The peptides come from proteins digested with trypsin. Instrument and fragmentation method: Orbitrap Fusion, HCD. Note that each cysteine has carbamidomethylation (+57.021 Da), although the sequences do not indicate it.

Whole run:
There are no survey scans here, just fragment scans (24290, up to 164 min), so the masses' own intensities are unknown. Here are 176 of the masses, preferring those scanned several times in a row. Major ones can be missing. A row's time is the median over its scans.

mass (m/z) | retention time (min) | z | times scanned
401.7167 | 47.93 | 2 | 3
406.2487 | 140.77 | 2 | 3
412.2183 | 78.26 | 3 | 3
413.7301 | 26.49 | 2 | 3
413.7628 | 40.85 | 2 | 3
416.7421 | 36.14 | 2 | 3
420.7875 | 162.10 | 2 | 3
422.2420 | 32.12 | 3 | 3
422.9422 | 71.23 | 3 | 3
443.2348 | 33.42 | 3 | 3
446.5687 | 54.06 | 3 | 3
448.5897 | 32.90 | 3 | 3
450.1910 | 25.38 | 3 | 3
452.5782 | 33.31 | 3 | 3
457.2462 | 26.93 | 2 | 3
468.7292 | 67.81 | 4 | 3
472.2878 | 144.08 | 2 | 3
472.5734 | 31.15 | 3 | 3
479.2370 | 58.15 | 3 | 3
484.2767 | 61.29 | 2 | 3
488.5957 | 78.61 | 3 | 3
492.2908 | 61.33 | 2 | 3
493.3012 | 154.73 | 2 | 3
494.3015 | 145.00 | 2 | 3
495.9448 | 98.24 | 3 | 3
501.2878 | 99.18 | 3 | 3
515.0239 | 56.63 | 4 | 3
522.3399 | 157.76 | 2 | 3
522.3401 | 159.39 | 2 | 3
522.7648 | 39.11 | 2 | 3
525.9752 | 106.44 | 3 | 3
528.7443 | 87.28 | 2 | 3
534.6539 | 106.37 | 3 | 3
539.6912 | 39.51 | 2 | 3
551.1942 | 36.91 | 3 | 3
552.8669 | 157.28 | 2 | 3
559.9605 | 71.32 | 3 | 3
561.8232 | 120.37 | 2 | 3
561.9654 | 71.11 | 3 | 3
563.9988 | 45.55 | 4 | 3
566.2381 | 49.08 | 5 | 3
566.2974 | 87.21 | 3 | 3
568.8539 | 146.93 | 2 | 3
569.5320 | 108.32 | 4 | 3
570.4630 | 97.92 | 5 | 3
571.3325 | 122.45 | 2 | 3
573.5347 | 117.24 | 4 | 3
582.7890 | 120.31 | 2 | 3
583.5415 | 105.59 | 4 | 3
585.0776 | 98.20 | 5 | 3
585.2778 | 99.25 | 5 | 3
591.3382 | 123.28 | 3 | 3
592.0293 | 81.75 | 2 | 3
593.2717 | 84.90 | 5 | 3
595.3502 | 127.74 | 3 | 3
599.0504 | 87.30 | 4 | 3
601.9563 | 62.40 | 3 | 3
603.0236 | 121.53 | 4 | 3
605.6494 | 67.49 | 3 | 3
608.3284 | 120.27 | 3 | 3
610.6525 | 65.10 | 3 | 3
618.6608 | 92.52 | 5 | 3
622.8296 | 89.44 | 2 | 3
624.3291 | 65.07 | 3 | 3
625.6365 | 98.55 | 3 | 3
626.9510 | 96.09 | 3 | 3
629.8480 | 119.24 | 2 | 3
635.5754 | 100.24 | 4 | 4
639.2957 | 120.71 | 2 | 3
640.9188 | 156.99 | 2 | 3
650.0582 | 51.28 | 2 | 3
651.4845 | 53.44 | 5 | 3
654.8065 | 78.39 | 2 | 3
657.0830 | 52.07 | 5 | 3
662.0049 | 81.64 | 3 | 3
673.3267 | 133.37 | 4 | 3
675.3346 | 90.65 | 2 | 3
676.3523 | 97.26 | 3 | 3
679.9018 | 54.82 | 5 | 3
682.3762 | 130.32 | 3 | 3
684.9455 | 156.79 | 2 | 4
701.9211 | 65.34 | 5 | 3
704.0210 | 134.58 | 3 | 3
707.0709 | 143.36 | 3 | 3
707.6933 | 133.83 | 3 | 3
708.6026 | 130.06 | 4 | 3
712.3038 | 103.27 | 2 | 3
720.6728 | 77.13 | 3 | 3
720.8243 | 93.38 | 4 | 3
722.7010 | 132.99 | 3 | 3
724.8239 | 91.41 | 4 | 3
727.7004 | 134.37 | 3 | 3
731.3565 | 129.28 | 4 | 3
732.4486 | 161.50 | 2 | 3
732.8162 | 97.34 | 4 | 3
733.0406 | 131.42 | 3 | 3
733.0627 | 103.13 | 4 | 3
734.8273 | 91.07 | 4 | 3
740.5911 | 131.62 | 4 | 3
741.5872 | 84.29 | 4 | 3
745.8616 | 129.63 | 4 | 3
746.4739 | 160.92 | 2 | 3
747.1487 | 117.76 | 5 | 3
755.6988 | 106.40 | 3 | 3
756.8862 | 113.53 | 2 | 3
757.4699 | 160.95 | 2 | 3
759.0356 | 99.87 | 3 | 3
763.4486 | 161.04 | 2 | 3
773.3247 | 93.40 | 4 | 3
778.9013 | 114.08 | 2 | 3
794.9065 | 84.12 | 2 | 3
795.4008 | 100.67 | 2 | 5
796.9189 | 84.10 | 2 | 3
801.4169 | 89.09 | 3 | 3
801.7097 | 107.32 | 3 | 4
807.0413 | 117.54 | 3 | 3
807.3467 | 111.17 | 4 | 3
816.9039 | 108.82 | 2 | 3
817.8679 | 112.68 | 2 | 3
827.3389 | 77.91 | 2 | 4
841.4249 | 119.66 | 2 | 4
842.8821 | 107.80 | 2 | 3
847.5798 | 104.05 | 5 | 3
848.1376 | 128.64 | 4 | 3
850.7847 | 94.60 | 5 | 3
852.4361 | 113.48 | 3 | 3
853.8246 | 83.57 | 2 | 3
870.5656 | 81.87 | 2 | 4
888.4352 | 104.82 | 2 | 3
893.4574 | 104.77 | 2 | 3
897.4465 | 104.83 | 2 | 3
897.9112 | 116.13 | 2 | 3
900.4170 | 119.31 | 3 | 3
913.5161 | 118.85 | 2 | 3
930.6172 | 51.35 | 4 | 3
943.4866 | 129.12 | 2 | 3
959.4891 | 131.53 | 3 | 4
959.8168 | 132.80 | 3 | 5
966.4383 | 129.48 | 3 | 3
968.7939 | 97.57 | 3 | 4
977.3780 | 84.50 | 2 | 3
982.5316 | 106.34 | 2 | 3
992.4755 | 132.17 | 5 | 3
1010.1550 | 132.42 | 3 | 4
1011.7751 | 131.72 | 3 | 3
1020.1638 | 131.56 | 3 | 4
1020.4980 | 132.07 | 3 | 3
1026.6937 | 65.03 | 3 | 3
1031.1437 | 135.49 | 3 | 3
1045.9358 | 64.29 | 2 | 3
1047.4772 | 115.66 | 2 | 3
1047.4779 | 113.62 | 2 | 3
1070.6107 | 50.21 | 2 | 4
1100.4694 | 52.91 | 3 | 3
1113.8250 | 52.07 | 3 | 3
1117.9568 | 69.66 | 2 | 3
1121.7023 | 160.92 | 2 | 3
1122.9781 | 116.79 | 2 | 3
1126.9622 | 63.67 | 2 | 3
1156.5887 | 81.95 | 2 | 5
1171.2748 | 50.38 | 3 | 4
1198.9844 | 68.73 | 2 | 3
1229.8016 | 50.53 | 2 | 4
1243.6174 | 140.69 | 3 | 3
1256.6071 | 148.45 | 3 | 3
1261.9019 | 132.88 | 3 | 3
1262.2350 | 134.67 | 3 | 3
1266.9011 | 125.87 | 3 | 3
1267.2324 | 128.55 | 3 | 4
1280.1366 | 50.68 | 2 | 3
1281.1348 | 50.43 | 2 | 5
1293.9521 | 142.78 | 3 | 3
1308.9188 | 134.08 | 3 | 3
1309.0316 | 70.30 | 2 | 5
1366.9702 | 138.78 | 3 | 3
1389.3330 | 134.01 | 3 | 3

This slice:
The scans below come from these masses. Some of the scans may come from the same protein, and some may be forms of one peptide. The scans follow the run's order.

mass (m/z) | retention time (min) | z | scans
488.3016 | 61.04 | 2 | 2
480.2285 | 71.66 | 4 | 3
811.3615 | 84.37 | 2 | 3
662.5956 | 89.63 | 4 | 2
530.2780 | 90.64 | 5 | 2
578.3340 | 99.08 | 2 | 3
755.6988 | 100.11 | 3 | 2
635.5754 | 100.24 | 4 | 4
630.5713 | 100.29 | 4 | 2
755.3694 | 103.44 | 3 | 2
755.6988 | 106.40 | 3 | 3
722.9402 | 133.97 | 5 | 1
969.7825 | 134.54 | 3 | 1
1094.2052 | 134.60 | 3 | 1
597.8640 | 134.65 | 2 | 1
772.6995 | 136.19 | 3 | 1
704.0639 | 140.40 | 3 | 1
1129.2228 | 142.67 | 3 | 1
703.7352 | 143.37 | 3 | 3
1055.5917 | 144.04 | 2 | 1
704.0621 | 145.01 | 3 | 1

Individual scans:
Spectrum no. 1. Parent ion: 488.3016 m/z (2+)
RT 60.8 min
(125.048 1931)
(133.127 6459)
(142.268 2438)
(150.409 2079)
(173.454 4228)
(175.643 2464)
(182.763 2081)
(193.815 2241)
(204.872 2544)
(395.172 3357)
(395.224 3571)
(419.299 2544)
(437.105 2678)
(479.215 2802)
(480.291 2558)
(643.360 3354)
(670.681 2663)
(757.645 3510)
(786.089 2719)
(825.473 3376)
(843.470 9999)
Annotation: y4 480.291, y5 643.360, y7 843.470, b7 825.473, y1-H2O 133.127, internal SLYD 479.215
Peptide call: K[Label:2H(4)]SLYDLTK[Label:2H(4)] [99%]

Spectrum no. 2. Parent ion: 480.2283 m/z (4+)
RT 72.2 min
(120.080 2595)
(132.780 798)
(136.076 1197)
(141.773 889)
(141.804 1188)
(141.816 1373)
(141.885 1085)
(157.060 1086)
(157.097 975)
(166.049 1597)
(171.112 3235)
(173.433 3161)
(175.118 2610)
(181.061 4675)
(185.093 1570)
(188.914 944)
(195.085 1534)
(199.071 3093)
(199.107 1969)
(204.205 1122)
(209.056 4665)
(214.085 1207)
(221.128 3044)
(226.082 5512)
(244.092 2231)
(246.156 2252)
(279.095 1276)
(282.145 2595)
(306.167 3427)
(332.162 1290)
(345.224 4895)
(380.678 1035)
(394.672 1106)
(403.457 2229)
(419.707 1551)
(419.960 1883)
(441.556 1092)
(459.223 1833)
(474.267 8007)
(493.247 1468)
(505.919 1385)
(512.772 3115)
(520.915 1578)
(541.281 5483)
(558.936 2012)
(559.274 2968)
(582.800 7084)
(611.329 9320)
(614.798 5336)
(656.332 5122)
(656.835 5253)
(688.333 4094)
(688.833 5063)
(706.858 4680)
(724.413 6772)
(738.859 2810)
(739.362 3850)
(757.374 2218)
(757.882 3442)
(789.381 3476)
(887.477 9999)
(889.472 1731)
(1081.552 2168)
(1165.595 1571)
Annotation: y1 175.118, y2 246.156, y3 345.224, y4 474.267, y5 611.329, y5²⁺ 306.167, y6 724.413, y7 887.477, y8²⁺ 512.772, y9 1081.552, y9²⁺ 541.281, y10²⁺ 614.798, y11²⁺ 688.333, y11³⁺ 459.223, y12²⁺ 738.859, y13²⁺ 789.381, y14³⁺ 558.936, b2 244.092, y10-CH4SO²⁺ 582.800, y11-CH4SO²⁺ 656.332, y12-CH4SO²⁺ 706.858, b2-H2O 226.082, internal VA 171.112, internal PT 199.107, imm(F) 120.080, imm(Y) 136.076, y14³⁺ iso1 559.274, y11-CH4SO²⁺ iso1 656.835, y11²⁺ iso1 688.833, y12²⁺ iso1 739.362
Peptide call: ENPTTFM[Oxidation]GHYLHEVAR [99%]

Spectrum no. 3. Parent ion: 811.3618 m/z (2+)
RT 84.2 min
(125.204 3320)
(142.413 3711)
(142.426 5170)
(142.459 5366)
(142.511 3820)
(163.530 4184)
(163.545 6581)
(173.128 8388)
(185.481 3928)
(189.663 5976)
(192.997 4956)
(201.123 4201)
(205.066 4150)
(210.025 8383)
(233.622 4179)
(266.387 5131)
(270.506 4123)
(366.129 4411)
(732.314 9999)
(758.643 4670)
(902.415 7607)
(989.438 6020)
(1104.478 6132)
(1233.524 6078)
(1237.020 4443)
Annotation: y5 732.314, y7 902.415, y8 989.438, y9 1104.478, y10 1233.524, b2 201.123, a2 173.128
Peptide call: SLTSEDSAVYYCAR [90%]

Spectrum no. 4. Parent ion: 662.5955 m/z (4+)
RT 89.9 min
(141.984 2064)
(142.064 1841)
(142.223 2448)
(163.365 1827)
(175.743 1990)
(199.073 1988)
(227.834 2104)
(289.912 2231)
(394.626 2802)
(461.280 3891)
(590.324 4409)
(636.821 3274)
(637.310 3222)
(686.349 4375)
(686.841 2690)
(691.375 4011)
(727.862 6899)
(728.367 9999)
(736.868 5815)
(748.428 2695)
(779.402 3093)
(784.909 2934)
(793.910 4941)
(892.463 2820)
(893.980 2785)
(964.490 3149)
Annotation: y4 461.280, y5 590.324, y6 691.375, y8 892.463, b10²⁺ 636.821, b11²⁺ 686.349, b12²⁺ 736.868, b12-H2O²⁺ 727.862, b12-NH3²⁺ 728.367, b13-NH3²⁺ 784.909
Peptide call: VRYTQVWSHDVTIVANSTEASRK [90%]

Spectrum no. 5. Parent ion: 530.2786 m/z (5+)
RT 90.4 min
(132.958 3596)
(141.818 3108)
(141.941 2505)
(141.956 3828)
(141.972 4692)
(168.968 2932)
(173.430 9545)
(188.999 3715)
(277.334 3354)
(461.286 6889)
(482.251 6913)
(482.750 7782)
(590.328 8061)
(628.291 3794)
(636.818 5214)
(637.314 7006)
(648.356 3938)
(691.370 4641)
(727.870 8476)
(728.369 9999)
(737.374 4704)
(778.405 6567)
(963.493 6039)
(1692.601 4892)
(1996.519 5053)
The same neutral mass as scan 4, in a different charge state. Recurring here: scan 4's b10²⁺, y4, y5 and y6.
Annotation: y4 461.286, y5 590.328, y6 691.370, y7 778.405, y9 963.493, y9²⁺ 482.251, b5 648.356, b10²⁺ 636.818, y14-NH3²⁺ 737.374, b10-NH3²⁺ 628.291, b12-H2O²⁺ 727.870, b12-NH3²⁺ 728.369, y9²⁺ iso1 482.750, b10²⁺ iso1 637.314
Peptide call: VRYTQVWSHDVTIVANSTEASRK [90%]

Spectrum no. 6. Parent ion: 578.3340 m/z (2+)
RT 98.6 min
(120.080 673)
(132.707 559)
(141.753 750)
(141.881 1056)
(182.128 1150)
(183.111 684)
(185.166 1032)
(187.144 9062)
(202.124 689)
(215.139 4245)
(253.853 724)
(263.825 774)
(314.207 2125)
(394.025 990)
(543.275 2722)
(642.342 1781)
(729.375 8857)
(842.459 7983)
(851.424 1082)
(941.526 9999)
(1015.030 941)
Annotation: y5 543.275, y6 642.342, y7 729.375, y8 842.459, y9 941.526, b2 215.139, b3 314.207, a2 187.144
Peptide call: TIVLSVGEATR[Label:13C(6)15N(4)] [99%]

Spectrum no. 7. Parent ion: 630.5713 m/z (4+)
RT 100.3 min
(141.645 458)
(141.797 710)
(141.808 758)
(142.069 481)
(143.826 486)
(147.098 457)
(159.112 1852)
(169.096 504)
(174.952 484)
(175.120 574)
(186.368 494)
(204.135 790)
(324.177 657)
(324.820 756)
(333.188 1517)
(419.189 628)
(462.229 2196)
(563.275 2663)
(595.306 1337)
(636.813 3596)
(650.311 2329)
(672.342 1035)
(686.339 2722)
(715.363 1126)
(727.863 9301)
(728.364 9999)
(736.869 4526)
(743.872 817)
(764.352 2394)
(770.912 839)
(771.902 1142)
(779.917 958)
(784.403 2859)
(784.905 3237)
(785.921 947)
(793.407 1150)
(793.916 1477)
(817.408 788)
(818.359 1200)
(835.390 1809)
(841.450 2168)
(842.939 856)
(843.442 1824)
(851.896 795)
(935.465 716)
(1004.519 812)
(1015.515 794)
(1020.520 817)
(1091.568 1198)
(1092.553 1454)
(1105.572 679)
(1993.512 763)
Against scan 4, this peptide measures about 128.10 Da lighter. Shared peaks include scan 4's b10²⁺, b11²⁺ and b12²⁺. Shifted by that mass: that scan's y4 to 333.188 (y3 here), y5 to 462.229 (y4 here), y6 to 563.275 (y5 here), y8 to 764.352 (y7 here).
Annotation: y1 175.120, y3 333.188, y4 462.229, y5 563.275, y6 650.311, y7 764.352, y8 835.390, b8 1020.520, b10²⁺ 636.813, b11²⁺ 686.339, b12²⁺ 736.869, b13²⁺ 793.407, b14²⁺ 842.939, b16²⁺ 935.465, y8-NH3 818.359, b12-H2O²⁺ 727.863, b12-NH3²⁺ 728.364, b13-H2O²⁺ 784.403, b13-NH3²⁺ 784.905
Peptide call: VRYTQVWSHDVTIVANSTEASR [99%]

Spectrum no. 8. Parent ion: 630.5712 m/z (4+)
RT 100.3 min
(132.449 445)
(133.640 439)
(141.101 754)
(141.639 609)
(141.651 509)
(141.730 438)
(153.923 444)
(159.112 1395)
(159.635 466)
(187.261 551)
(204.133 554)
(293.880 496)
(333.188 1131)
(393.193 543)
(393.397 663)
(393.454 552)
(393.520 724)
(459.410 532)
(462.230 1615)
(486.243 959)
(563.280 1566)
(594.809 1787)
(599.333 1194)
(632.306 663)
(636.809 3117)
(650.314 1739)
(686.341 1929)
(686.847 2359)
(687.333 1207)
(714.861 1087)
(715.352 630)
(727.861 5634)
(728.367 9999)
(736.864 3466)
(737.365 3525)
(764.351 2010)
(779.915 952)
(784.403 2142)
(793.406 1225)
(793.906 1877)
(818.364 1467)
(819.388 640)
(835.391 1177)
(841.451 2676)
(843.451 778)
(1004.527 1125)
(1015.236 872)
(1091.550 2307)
The same precursor as scan 7 and at about the same time. Shared peaks include scan 7's b12²⁺, b13²⁺, y3, y4, y5, y6, y7 and y8.
Annotation: y3 333.188, y4 462.230, y5 563.280, y6 650.314, y7 764.351, y8 835.391, b10²⁺ 636.809, b11²⁺ 686.341, b12²⁺ 736.864, b13²⁺ 793.406, y6-H2O 632.306, y8-NH3 818.364, b12-H2O²⁺ 727.861, b13-H2O²⁺ 784.403, b11²⁺ iso1 686.847, b12²⁺ iso1 737.365, b13²⁺ iso1 793.906
Peptide call: VRYTQVWSHDVTIVANSTEASR [99%]

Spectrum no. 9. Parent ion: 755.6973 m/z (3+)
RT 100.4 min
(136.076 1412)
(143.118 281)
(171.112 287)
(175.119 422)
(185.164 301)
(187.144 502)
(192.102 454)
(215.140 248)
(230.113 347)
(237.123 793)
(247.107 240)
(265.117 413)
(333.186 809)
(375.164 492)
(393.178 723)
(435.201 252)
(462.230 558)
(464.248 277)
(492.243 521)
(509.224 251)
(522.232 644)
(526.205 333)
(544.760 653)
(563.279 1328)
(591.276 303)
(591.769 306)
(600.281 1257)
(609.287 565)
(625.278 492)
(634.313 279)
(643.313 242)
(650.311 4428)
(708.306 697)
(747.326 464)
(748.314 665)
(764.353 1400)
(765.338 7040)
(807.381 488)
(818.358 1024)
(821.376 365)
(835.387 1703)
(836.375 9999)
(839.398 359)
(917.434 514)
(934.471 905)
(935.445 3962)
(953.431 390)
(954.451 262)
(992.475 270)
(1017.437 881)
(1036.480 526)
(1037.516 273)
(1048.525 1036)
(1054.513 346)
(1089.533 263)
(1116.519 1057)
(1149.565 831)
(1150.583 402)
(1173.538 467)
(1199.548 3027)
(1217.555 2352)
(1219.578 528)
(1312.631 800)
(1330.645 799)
Relative to scan 8, the neutral mass is about 254.19 Da lighter. Shared peaks include scan 8's y3, y4, y5 and y6.
Annotation: y1 175.119, y3 333.186, y4 462.230, y5 563.279, y6 650.311, y7 765.338, y8 836.375, y9 935.445, y10 1048.525, y11 1149.565, b2 265.117, b3 393.178, b4 492.243, b8 1017.437, b8²⁺ 509.224, b9 1116.519, b10 1217.555, b10²⁺ 609.287, b11 1330.645, y7-H2O 747.326, y7-NH3 748.314, y8-H2O 818.358, y9-H2O 917.434, y18-NH3²⁺ 992.475, b2-H2O 247.107, b3-H2O 375.164, b10-H2O 1199.548, b10-H2O²⁺ 600.281, b11-H2O 1312.631, a2 237.123, a4 464.248, internal VA-CO 143.118, internal VA 171.112, internal TI-CO 187.144, internal TI 215.140, internal TQ 230.113, internal WSHD 526.205, imm(Y) 136.076
Peptide call: YTQVWSHDVTIVAN[Deamidated]STEASR [98%]

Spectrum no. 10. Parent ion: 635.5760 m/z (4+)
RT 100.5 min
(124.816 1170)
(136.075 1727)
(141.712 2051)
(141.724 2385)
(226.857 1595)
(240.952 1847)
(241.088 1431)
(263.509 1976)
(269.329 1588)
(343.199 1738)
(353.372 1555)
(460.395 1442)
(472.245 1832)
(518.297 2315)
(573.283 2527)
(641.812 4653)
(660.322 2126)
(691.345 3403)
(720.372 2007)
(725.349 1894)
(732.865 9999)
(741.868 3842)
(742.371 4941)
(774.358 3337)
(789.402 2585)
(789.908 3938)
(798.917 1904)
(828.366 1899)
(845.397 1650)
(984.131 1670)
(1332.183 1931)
Annotation: y3 343.199, y4 472.245, y5 573.283, y6 660.322, y7 774.358, y8 845.397, b10²⁺ 641.812, b11²⁺ 691.345, b12²⁺ 741.868, y8-NH3 828.366, b12-H2O²⁺ 732.865, b13-H2O²⁺ 789.402, b13-NH3²⁺ 789.908, imm(Y) 136.075, b12²⁺ iso1 742.371
Peptide call: VR[Label:13C(6)15N(4)]YTQVWSHDVTIVANSTEASR[Label:13C(6)15N(4)] [90%]

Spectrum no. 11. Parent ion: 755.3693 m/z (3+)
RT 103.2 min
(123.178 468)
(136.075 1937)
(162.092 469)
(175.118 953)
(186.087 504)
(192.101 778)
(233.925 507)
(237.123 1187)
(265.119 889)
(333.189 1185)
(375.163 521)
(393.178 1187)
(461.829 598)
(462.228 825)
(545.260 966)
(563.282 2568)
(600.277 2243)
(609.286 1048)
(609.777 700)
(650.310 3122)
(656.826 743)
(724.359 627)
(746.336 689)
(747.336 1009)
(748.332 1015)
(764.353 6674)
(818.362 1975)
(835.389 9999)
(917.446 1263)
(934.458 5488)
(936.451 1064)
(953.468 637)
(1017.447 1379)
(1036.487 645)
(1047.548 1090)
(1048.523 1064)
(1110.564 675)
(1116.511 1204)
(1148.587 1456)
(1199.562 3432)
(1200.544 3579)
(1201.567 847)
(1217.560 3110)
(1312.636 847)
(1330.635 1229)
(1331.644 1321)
Against scan 9, the neutral mass is about 0.98 Da lighter. Shared peaks include scan 9's b10, b10²⁺, b11, y1, y3, y4, y5 and y6. Shifted by that mass: scan 9's y7 to 764.353, y8 to 835.389, y9 to 934.458, y10 to 1047.548, y11 to 1148.587.
Annotation: y1 175.118, y3 333.189, y4 462.228, y5 563.282, y6 650.310, y7 764.353, y8 835.389, y9 934.458, y10 1047.548, y11 1148.587, y17²⁺ 936.451, b2 265.119, b3 393.178, b8 1017.447, b9 1116.511, b10 1217.560, b10²⁺ 609.286, b11 1330.635, y5-H2O 545.260, y7-H2O 746.336, y8-NH3 818.362, y9-NH3 917.446, b3-H2O 375.163, b6-H2O 747.336, b6-NH3 748.332, b10-H2O 1199.562, b10-NH3 1200.544, b10-H2O²⁺ 600.277, b11-H2O 1312.636, b11-H2O²⁺ 656.826, b19-H2O²⁺ 1036.487, a2 237.123, internal AN 186.087, imm(Y) 136.075, b11 iso1 1331.644
Peptide call: YTQVWSHDVTIVANSTEASR [99%]

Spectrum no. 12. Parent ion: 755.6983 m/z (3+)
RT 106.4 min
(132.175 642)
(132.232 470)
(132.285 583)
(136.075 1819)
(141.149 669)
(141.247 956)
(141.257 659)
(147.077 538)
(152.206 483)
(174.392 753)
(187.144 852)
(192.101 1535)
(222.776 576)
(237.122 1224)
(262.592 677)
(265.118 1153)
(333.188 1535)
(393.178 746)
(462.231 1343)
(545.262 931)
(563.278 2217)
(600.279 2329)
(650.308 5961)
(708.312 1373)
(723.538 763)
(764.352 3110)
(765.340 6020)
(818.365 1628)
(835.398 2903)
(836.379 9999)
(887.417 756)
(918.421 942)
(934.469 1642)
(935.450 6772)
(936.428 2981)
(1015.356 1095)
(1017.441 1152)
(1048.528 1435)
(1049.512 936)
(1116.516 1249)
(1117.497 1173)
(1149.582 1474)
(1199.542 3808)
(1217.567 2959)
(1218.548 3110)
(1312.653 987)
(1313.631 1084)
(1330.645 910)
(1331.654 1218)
Same precursor as scan 9, but 6 min later. Recurring here: that scan's y4, y5, y6, y7, y8, y9, y10 and y11.
Annotation: y3 333.188, y4 462.231, y5 563.278, y6 650.308, y7 765.340, y8 836.379, y9 935.450, y10 1048.528, y11 1149.582, y16²⁺ 887.417, b2 265.118, b3 393.178, b8 1017.441, b9 1116.516, b10 1217.567, b11 1330.645, y5-H2O 545.262, y8-H2O 818.365, y9-NH3 918.421, b10-H2O 1199.542, b10-H2O²⁺ 600.279, b11-H2O 1312.653, b11-NH3 1313.631, a2 237.122, imm(Y) 136.075, b11 iso1 1331.654
Peptide call: YTQVWSHDVTIVAN[Deamidated]STEASR [98%]

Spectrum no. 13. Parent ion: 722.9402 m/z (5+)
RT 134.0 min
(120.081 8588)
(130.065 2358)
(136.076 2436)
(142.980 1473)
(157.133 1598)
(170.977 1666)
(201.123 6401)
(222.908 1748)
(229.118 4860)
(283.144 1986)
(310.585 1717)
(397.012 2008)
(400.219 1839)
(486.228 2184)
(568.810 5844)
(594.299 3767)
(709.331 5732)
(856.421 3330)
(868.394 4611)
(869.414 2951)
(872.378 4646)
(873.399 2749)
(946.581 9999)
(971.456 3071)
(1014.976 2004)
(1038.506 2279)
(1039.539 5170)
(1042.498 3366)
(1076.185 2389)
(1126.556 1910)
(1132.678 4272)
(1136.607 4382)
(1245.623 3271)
Annotation: y4 400.219, y6 594.299, y7 709.331, y8 872.378, y9 971.456, y9²⁺ 486.228, y10 1042.498, b2 229.118, a2 201.123, imm(F) 120.081, imm(Y) 136.076
Peptide call: VEM[Oxidation]EDAHTAVVGIPHGLDNWSFFAVYDGHAGSR[Label:13C(6)15N(4)] [40%]; else VEMEDAHTAVVGIPHGLDNW[Oxidation]SFFAVYDGHAGSR[Label:13C(6)15N(4)] [10%]
Localization is not certain.

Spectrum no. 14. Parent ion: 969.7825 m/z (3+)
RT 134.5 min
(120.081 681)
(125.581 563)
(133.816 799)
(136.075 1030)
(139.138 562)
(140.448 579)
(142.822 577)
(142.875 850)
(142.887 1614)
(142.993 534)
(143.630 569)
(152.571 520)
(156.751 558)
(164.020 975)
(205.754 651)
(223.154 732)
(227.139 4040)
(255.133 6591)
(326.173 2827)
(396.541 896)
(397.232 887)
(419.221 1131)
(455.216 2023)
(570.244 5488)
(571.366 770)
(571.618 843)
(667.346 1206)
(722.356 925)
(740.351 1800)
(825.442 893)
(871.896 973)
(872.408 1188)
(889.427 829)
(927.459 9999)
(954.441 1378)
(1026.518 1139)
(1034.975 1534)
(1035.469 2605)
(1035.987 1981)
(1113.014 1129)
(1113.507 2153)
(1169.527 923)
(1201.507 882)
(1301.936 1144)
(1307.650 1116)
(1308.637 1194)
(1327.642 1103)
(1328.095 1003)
Annotation: y5 419.221, y7 667.346, y9 927.459, y10 1026.518, y13 1307.650, y16²⁺ 871.896, y18²⁺ 1034.975, y20²⁺ 1113.014, b2 255.133, b3 326.173, b4 455.216, b5 570.244, b7 740.351, a2 227.139, imm(F) 120.081, imm(Y) 136.075, y18²⁺ iso1 1035.469, y20²⁺ iso1 1113.507
Peptide call: [Delta:H(2)C(2)]-VEAEDLGVYYCFQGSHVPYTFGGGTK [90%]

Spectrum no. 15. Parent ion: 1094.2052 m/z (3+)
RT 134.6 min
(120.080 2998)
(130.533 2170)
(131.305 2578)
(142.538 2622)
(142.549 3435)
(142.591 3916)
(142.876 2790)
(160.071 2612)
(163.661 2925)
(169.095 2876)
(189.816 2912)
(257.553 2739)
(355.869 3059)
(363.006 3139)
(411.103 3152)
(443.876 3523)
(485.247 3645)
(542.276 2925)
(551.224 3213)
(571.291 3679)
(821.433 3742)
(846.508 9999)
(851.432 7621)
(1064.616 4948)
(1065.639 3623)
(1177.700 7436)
Annotation: y7 846.508, y9 1064.616, y10 1177.700, b5 571.291, b7 821.433, imm(F) 120.080
Peptide call: NTQNLLHMPYGCGEQNM[Oxidation]VLFAPNIYVLK [45%]; else NTQNLLHM[Oxidation]PYGCGEQNMVLFAPNIYVLK [15%]
Localization is not certain.

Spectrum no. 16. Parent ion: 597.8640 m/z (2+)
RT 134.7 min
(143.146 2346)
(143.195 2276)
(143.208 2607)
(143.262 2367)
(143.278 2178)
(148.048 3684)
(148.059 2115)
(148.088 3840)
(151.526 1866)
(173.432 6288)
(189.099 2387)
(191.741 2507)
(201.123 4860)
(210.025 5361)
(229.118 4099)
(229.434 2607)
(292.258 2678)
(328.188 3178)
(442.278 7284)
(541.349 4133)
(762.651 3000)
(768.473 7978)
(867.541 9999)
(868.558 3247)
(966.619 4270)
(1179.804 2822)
Annotation: y4 442.278, y5 541.349, y7 768.473, y8 867.541, y9 966.619, b2 229.118, b3 328.188, a2 201.123
Peptide call: DLVVNLVPLGR [99%]

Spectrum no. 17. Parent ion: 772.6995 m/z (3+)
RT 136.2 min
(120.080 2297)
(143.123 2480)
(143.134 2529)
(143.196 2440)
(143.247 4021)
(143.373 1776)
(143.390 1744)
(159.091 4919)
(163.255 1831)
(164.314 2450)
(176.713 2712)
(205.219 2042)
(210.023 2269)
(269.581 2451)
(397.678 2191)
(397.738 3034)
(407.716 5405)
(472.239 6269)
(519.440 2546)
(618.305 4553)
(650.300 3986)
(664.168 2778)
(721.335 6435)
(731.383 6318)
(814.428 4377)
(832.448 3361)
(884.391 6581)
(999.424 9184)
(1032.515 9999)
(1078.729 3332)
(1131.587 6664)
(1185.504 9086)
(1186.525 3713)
Annotation: y6 650.300, y7 721.335, y8 884.391, y9 999.424, y10 1185.504, b5 618.305, b6 731.383, b7 832.448, b9 1032.515, b10 1131.587, b7-H2O 814.428, b7-H2O²⁺ 407.716, b8-H2O²⁺ 472.239, imm(F) 120.080, imm(W) 159.091
Peptide call: HYFIGITEAVWDYASGTEEK [90%]

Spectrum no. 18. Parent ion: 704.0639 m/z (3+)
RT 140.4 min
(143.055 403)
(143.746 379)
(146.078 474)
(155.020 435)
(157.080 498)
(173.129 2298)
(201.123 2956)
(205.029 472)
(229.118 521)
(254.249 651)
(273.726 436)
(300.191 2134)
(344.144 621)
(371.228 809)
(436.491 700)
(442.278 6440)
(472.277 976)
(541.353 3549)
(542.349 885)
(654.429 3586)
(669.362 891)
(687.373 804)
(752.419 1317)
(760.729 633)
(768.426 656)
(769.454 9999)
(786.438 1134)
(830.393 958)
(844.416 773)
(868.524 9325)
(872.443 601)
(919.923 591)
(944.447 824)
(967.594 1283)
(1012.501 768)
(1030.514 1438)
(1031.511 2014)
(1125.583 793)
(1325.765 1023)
Annotation: y4 442.278, y5 541.353, y6 654.429, y7 769.454, y8 868.524, y9 967.594, b2 201.123, b3 300.191, b4 371.228, b5 472.277, b7 687.373, b8 786.438, b10 1030.514, y7-NH3 752.419, b7-H2O 669.362, b8-H2O 768.426, b10-H2O 1012.501, b11-H2O 1125.583, a2 173.129, internal VE 229.118, internal VED 344.144
Peptide call: SLVATSQVEDLVVN[Deamidated]LVPLGR [99%]

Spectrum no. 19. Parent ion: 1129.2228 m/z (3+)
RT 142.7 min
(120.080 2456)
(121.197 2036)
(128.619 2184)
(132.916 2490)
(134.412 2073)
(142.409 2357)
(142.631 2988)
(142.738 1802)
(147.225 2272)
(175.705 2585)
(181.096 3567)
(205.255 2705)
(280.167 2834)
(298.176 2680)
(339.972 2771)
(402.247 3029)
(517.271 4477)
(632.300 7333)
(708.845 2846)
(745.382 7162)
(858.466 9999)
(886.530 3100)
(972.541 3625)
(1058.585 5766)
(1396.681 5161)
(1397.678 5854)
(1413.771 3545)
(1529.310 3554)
Annotation: y3 402.247, y4 517.271, y5 632.300, y6 745.382, y7 858.466, y9 1058.585, b11 1396.681, internal PTV-H2O 280.167, internal PTV 298.176, imm(F) 120.080, b11 iso1 1397.678
Peptide call: [Gln->pyro-Glu]-QKDVDKEFYLFPTVFDENESLLLDDNIR [90%]

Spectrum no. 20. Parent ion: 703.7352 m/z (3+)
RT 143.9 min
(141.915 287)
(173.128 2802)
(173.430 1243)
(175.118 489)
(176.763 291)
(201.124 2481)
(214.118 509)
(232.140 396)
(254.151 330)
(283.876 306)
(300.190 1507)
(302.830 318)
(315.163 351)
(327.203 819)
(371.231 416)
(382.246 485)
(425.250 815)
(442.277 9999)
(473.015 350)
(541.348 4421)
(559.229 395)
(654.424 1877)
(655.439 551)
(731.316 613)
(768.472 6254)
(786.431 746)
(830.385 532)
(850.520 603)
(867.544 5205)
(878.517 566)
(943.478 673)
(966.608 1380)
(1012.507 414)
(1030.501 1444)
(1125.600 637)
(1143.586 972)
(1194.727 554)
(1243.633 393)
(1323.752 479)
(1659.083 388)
Relative to scan 18, the neutral mass is about 0.99 Da lighter. Recurring here: scan 18's b2, b3, b4, b8, b10, y4, y5 and y6. Moved by the same mass: scan 18's y7 to 768.472, y8 to 867.544, y9 to 966.608.
Annotation: y1 175.118, y2 232.140, y4 442.277, y5 541.348, y6 654.424, y7 768.472, y8 867.544, y9 966.608, y11 1194.727, y12 1323.752, b2 201.124, b3 300.190, b4 371.231, b8 786.431, b10 1030.501, b11 1143.586, y4-NH3 425.250, y8-NH3 850.520, b10-H2O 1012.507, b11-H2O 1125.600, a2 173.128, internal VN 214.118, internal SQV 315.163, internal VNL 327.203
Peptide call: SLVATSQVEDLVVNLVPLGR [99%]

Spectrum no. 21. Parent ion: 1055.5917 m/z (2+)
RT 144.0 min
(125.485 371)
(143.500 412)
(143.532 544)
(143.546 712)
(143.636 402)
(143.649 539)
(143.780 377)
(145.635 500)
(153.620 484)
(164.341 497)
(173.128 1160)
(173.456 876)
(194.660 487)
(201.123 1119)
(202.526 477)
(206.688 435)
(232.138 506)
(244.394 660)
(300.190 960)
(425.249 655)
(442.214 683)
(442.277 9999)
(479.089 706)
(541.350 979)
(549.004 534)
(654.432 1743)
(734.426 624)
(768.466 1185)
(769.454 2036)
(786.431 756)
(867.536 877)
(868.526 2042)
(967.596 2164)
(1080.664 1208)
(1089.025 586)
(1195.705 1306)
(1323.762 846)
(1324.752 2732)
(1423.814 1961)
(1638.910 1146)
Same neutral mass as scan 18, at another charge, but 4 min later. Shared peaks include that scan's b3, b8, y4, y5, y6, y7, y8 and y9.
Annotation: y2 232.138, y4 442.277, y5 541.350, y6 654.432, y7 769.454, y8 868.526, y9 967.596, y10 1080.664, y11 1195.705, y12 1324.752, y13 1423.814, y15 1638.910, b2 201.123, b3 300.190, b8 786.431, y4-NH3 425.249, a2 173.128
Peptide call: SLVATSQVEDLVVN[Deamidated]LVPLGR [99%]

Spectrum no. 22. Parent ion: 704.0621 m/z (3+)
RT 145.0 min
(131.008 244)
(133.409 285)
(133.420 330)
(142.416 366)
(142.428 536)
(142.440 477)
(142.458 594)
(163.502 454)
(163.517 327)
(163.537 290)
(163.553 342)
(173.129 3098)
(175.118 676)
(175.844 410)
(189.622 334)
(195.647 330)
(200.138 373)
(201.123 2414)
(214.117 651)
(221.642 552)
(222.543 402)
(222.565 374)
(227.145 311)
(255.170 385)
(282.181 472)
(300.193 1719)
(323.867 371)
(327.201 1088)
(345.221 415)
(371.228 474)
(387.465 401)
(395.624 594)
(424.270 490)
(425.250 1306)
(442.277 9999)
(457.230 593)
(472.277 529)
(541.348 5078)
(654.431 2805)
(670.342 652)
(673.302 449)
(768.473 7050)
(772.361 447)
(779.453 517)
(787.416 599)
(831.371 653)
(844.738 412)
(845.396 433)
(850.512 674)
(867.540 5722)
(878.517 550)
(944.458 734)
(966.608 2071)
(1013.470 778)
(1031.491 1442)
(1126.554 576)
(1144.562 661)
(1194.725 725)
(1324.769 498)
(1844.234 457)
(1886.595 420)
Same neutral mass as scan 21, at another charge. A modification may sit on another residue here, which would move the fragments between the two sites. Recurring here: that scan's b2, b3, y4, y5 and y6.
Annotation: y1 175.118, y3 345.221, y4 442.277, y4²⁺ 221.642, y5 541.348, y6 654.431, y7 768.473, y8 867.540, y9 966.608, y11 1194.725, b2 201.123, b3 300.193, b4 371.228, b5 472.277, b8 787.416, b10 1031.491, b11 1144.562, y4-NH3 425.250, y8-NH3 850.512, b3-H2O 282.181, b7-H2O 670.342, b10-H2O 1013.470, b11-H2O 1126.554, a2 173.129, internal VN 214.117, internal VNL 327.201, internal VEDL 457.230
Peptide call: SLVATSQ[Deamidated]VEDLVVNLVPLGR [95%]

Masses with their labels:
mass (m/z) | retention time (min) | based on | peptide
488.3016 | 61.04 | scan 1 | K[Label:2H(4)]SLYDLTK[Label:2H(4)]
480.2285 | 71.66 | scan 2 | ENPTTFM[Oxidation]GHYLHEVAR
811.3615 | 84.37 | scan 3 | SLTSEDSAVYYCAR
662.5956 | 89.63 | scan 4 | VRYTQVWSHDVTIVANSTEASRK
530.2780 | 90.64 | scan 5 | VRYTQVWSHDVTIVANSTEASRK
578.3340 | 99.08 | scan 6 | TIVLSVGEATR[Label:13C(6)15N(4)]
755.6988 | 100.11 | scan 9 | YTQVWSHDVTIVAN[Deamidated]STEASR
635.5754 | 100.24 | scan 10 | VR[Label:13C(6)15N(4)]YTQVWSHDVTIVANSTEASR[Label:13C(6)15N(4)]
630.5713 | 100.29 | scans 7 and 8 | VRYTQVWSHDVTIVANSTEASR
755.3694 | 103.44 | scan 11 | YTQVWSHDVTIVANSTEASR
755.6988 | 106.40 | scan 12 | YTQVWSHDVTIVAN[Deamidated]STEASR
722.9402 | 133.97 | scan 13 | VEM[Oxidation]EDAHTAVVGIPHGLDNWSFFAVYDGHAGSR[Label:13C(6)15N(4)] (only a guess)
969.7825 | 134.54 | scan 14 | [Delta:H(2)C(2)]-VEAEDLGVYYCFQGSHVPYTFGGGTK
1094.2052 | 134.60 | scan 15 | NTQNLLHMPYGCGEQNM[Oxidation]VLFAPNIYVLK (only a guess)
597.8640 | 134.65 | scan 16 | DLVVNLVPLGR
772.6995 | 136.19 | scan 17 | HYFIGITEAVWDYASGTEEK
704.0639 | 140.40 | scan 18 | SLVATSQVEDLVVN[Deamidated]LVPLGR
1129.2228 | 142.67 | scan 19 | [Gln->pyro-Glu]-QKDVDKEFYLFPTVFDENESLLLDDNIR
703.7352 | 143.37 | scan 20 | SLVATSQVEDLVVNLVPLGR
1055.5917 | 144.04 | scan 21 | SLVATSQVEDLVVN[Deamidated]LVPLGR
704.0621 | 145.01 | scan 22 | SLVATSQ[Deamidated]VEDLVVNLVPLGR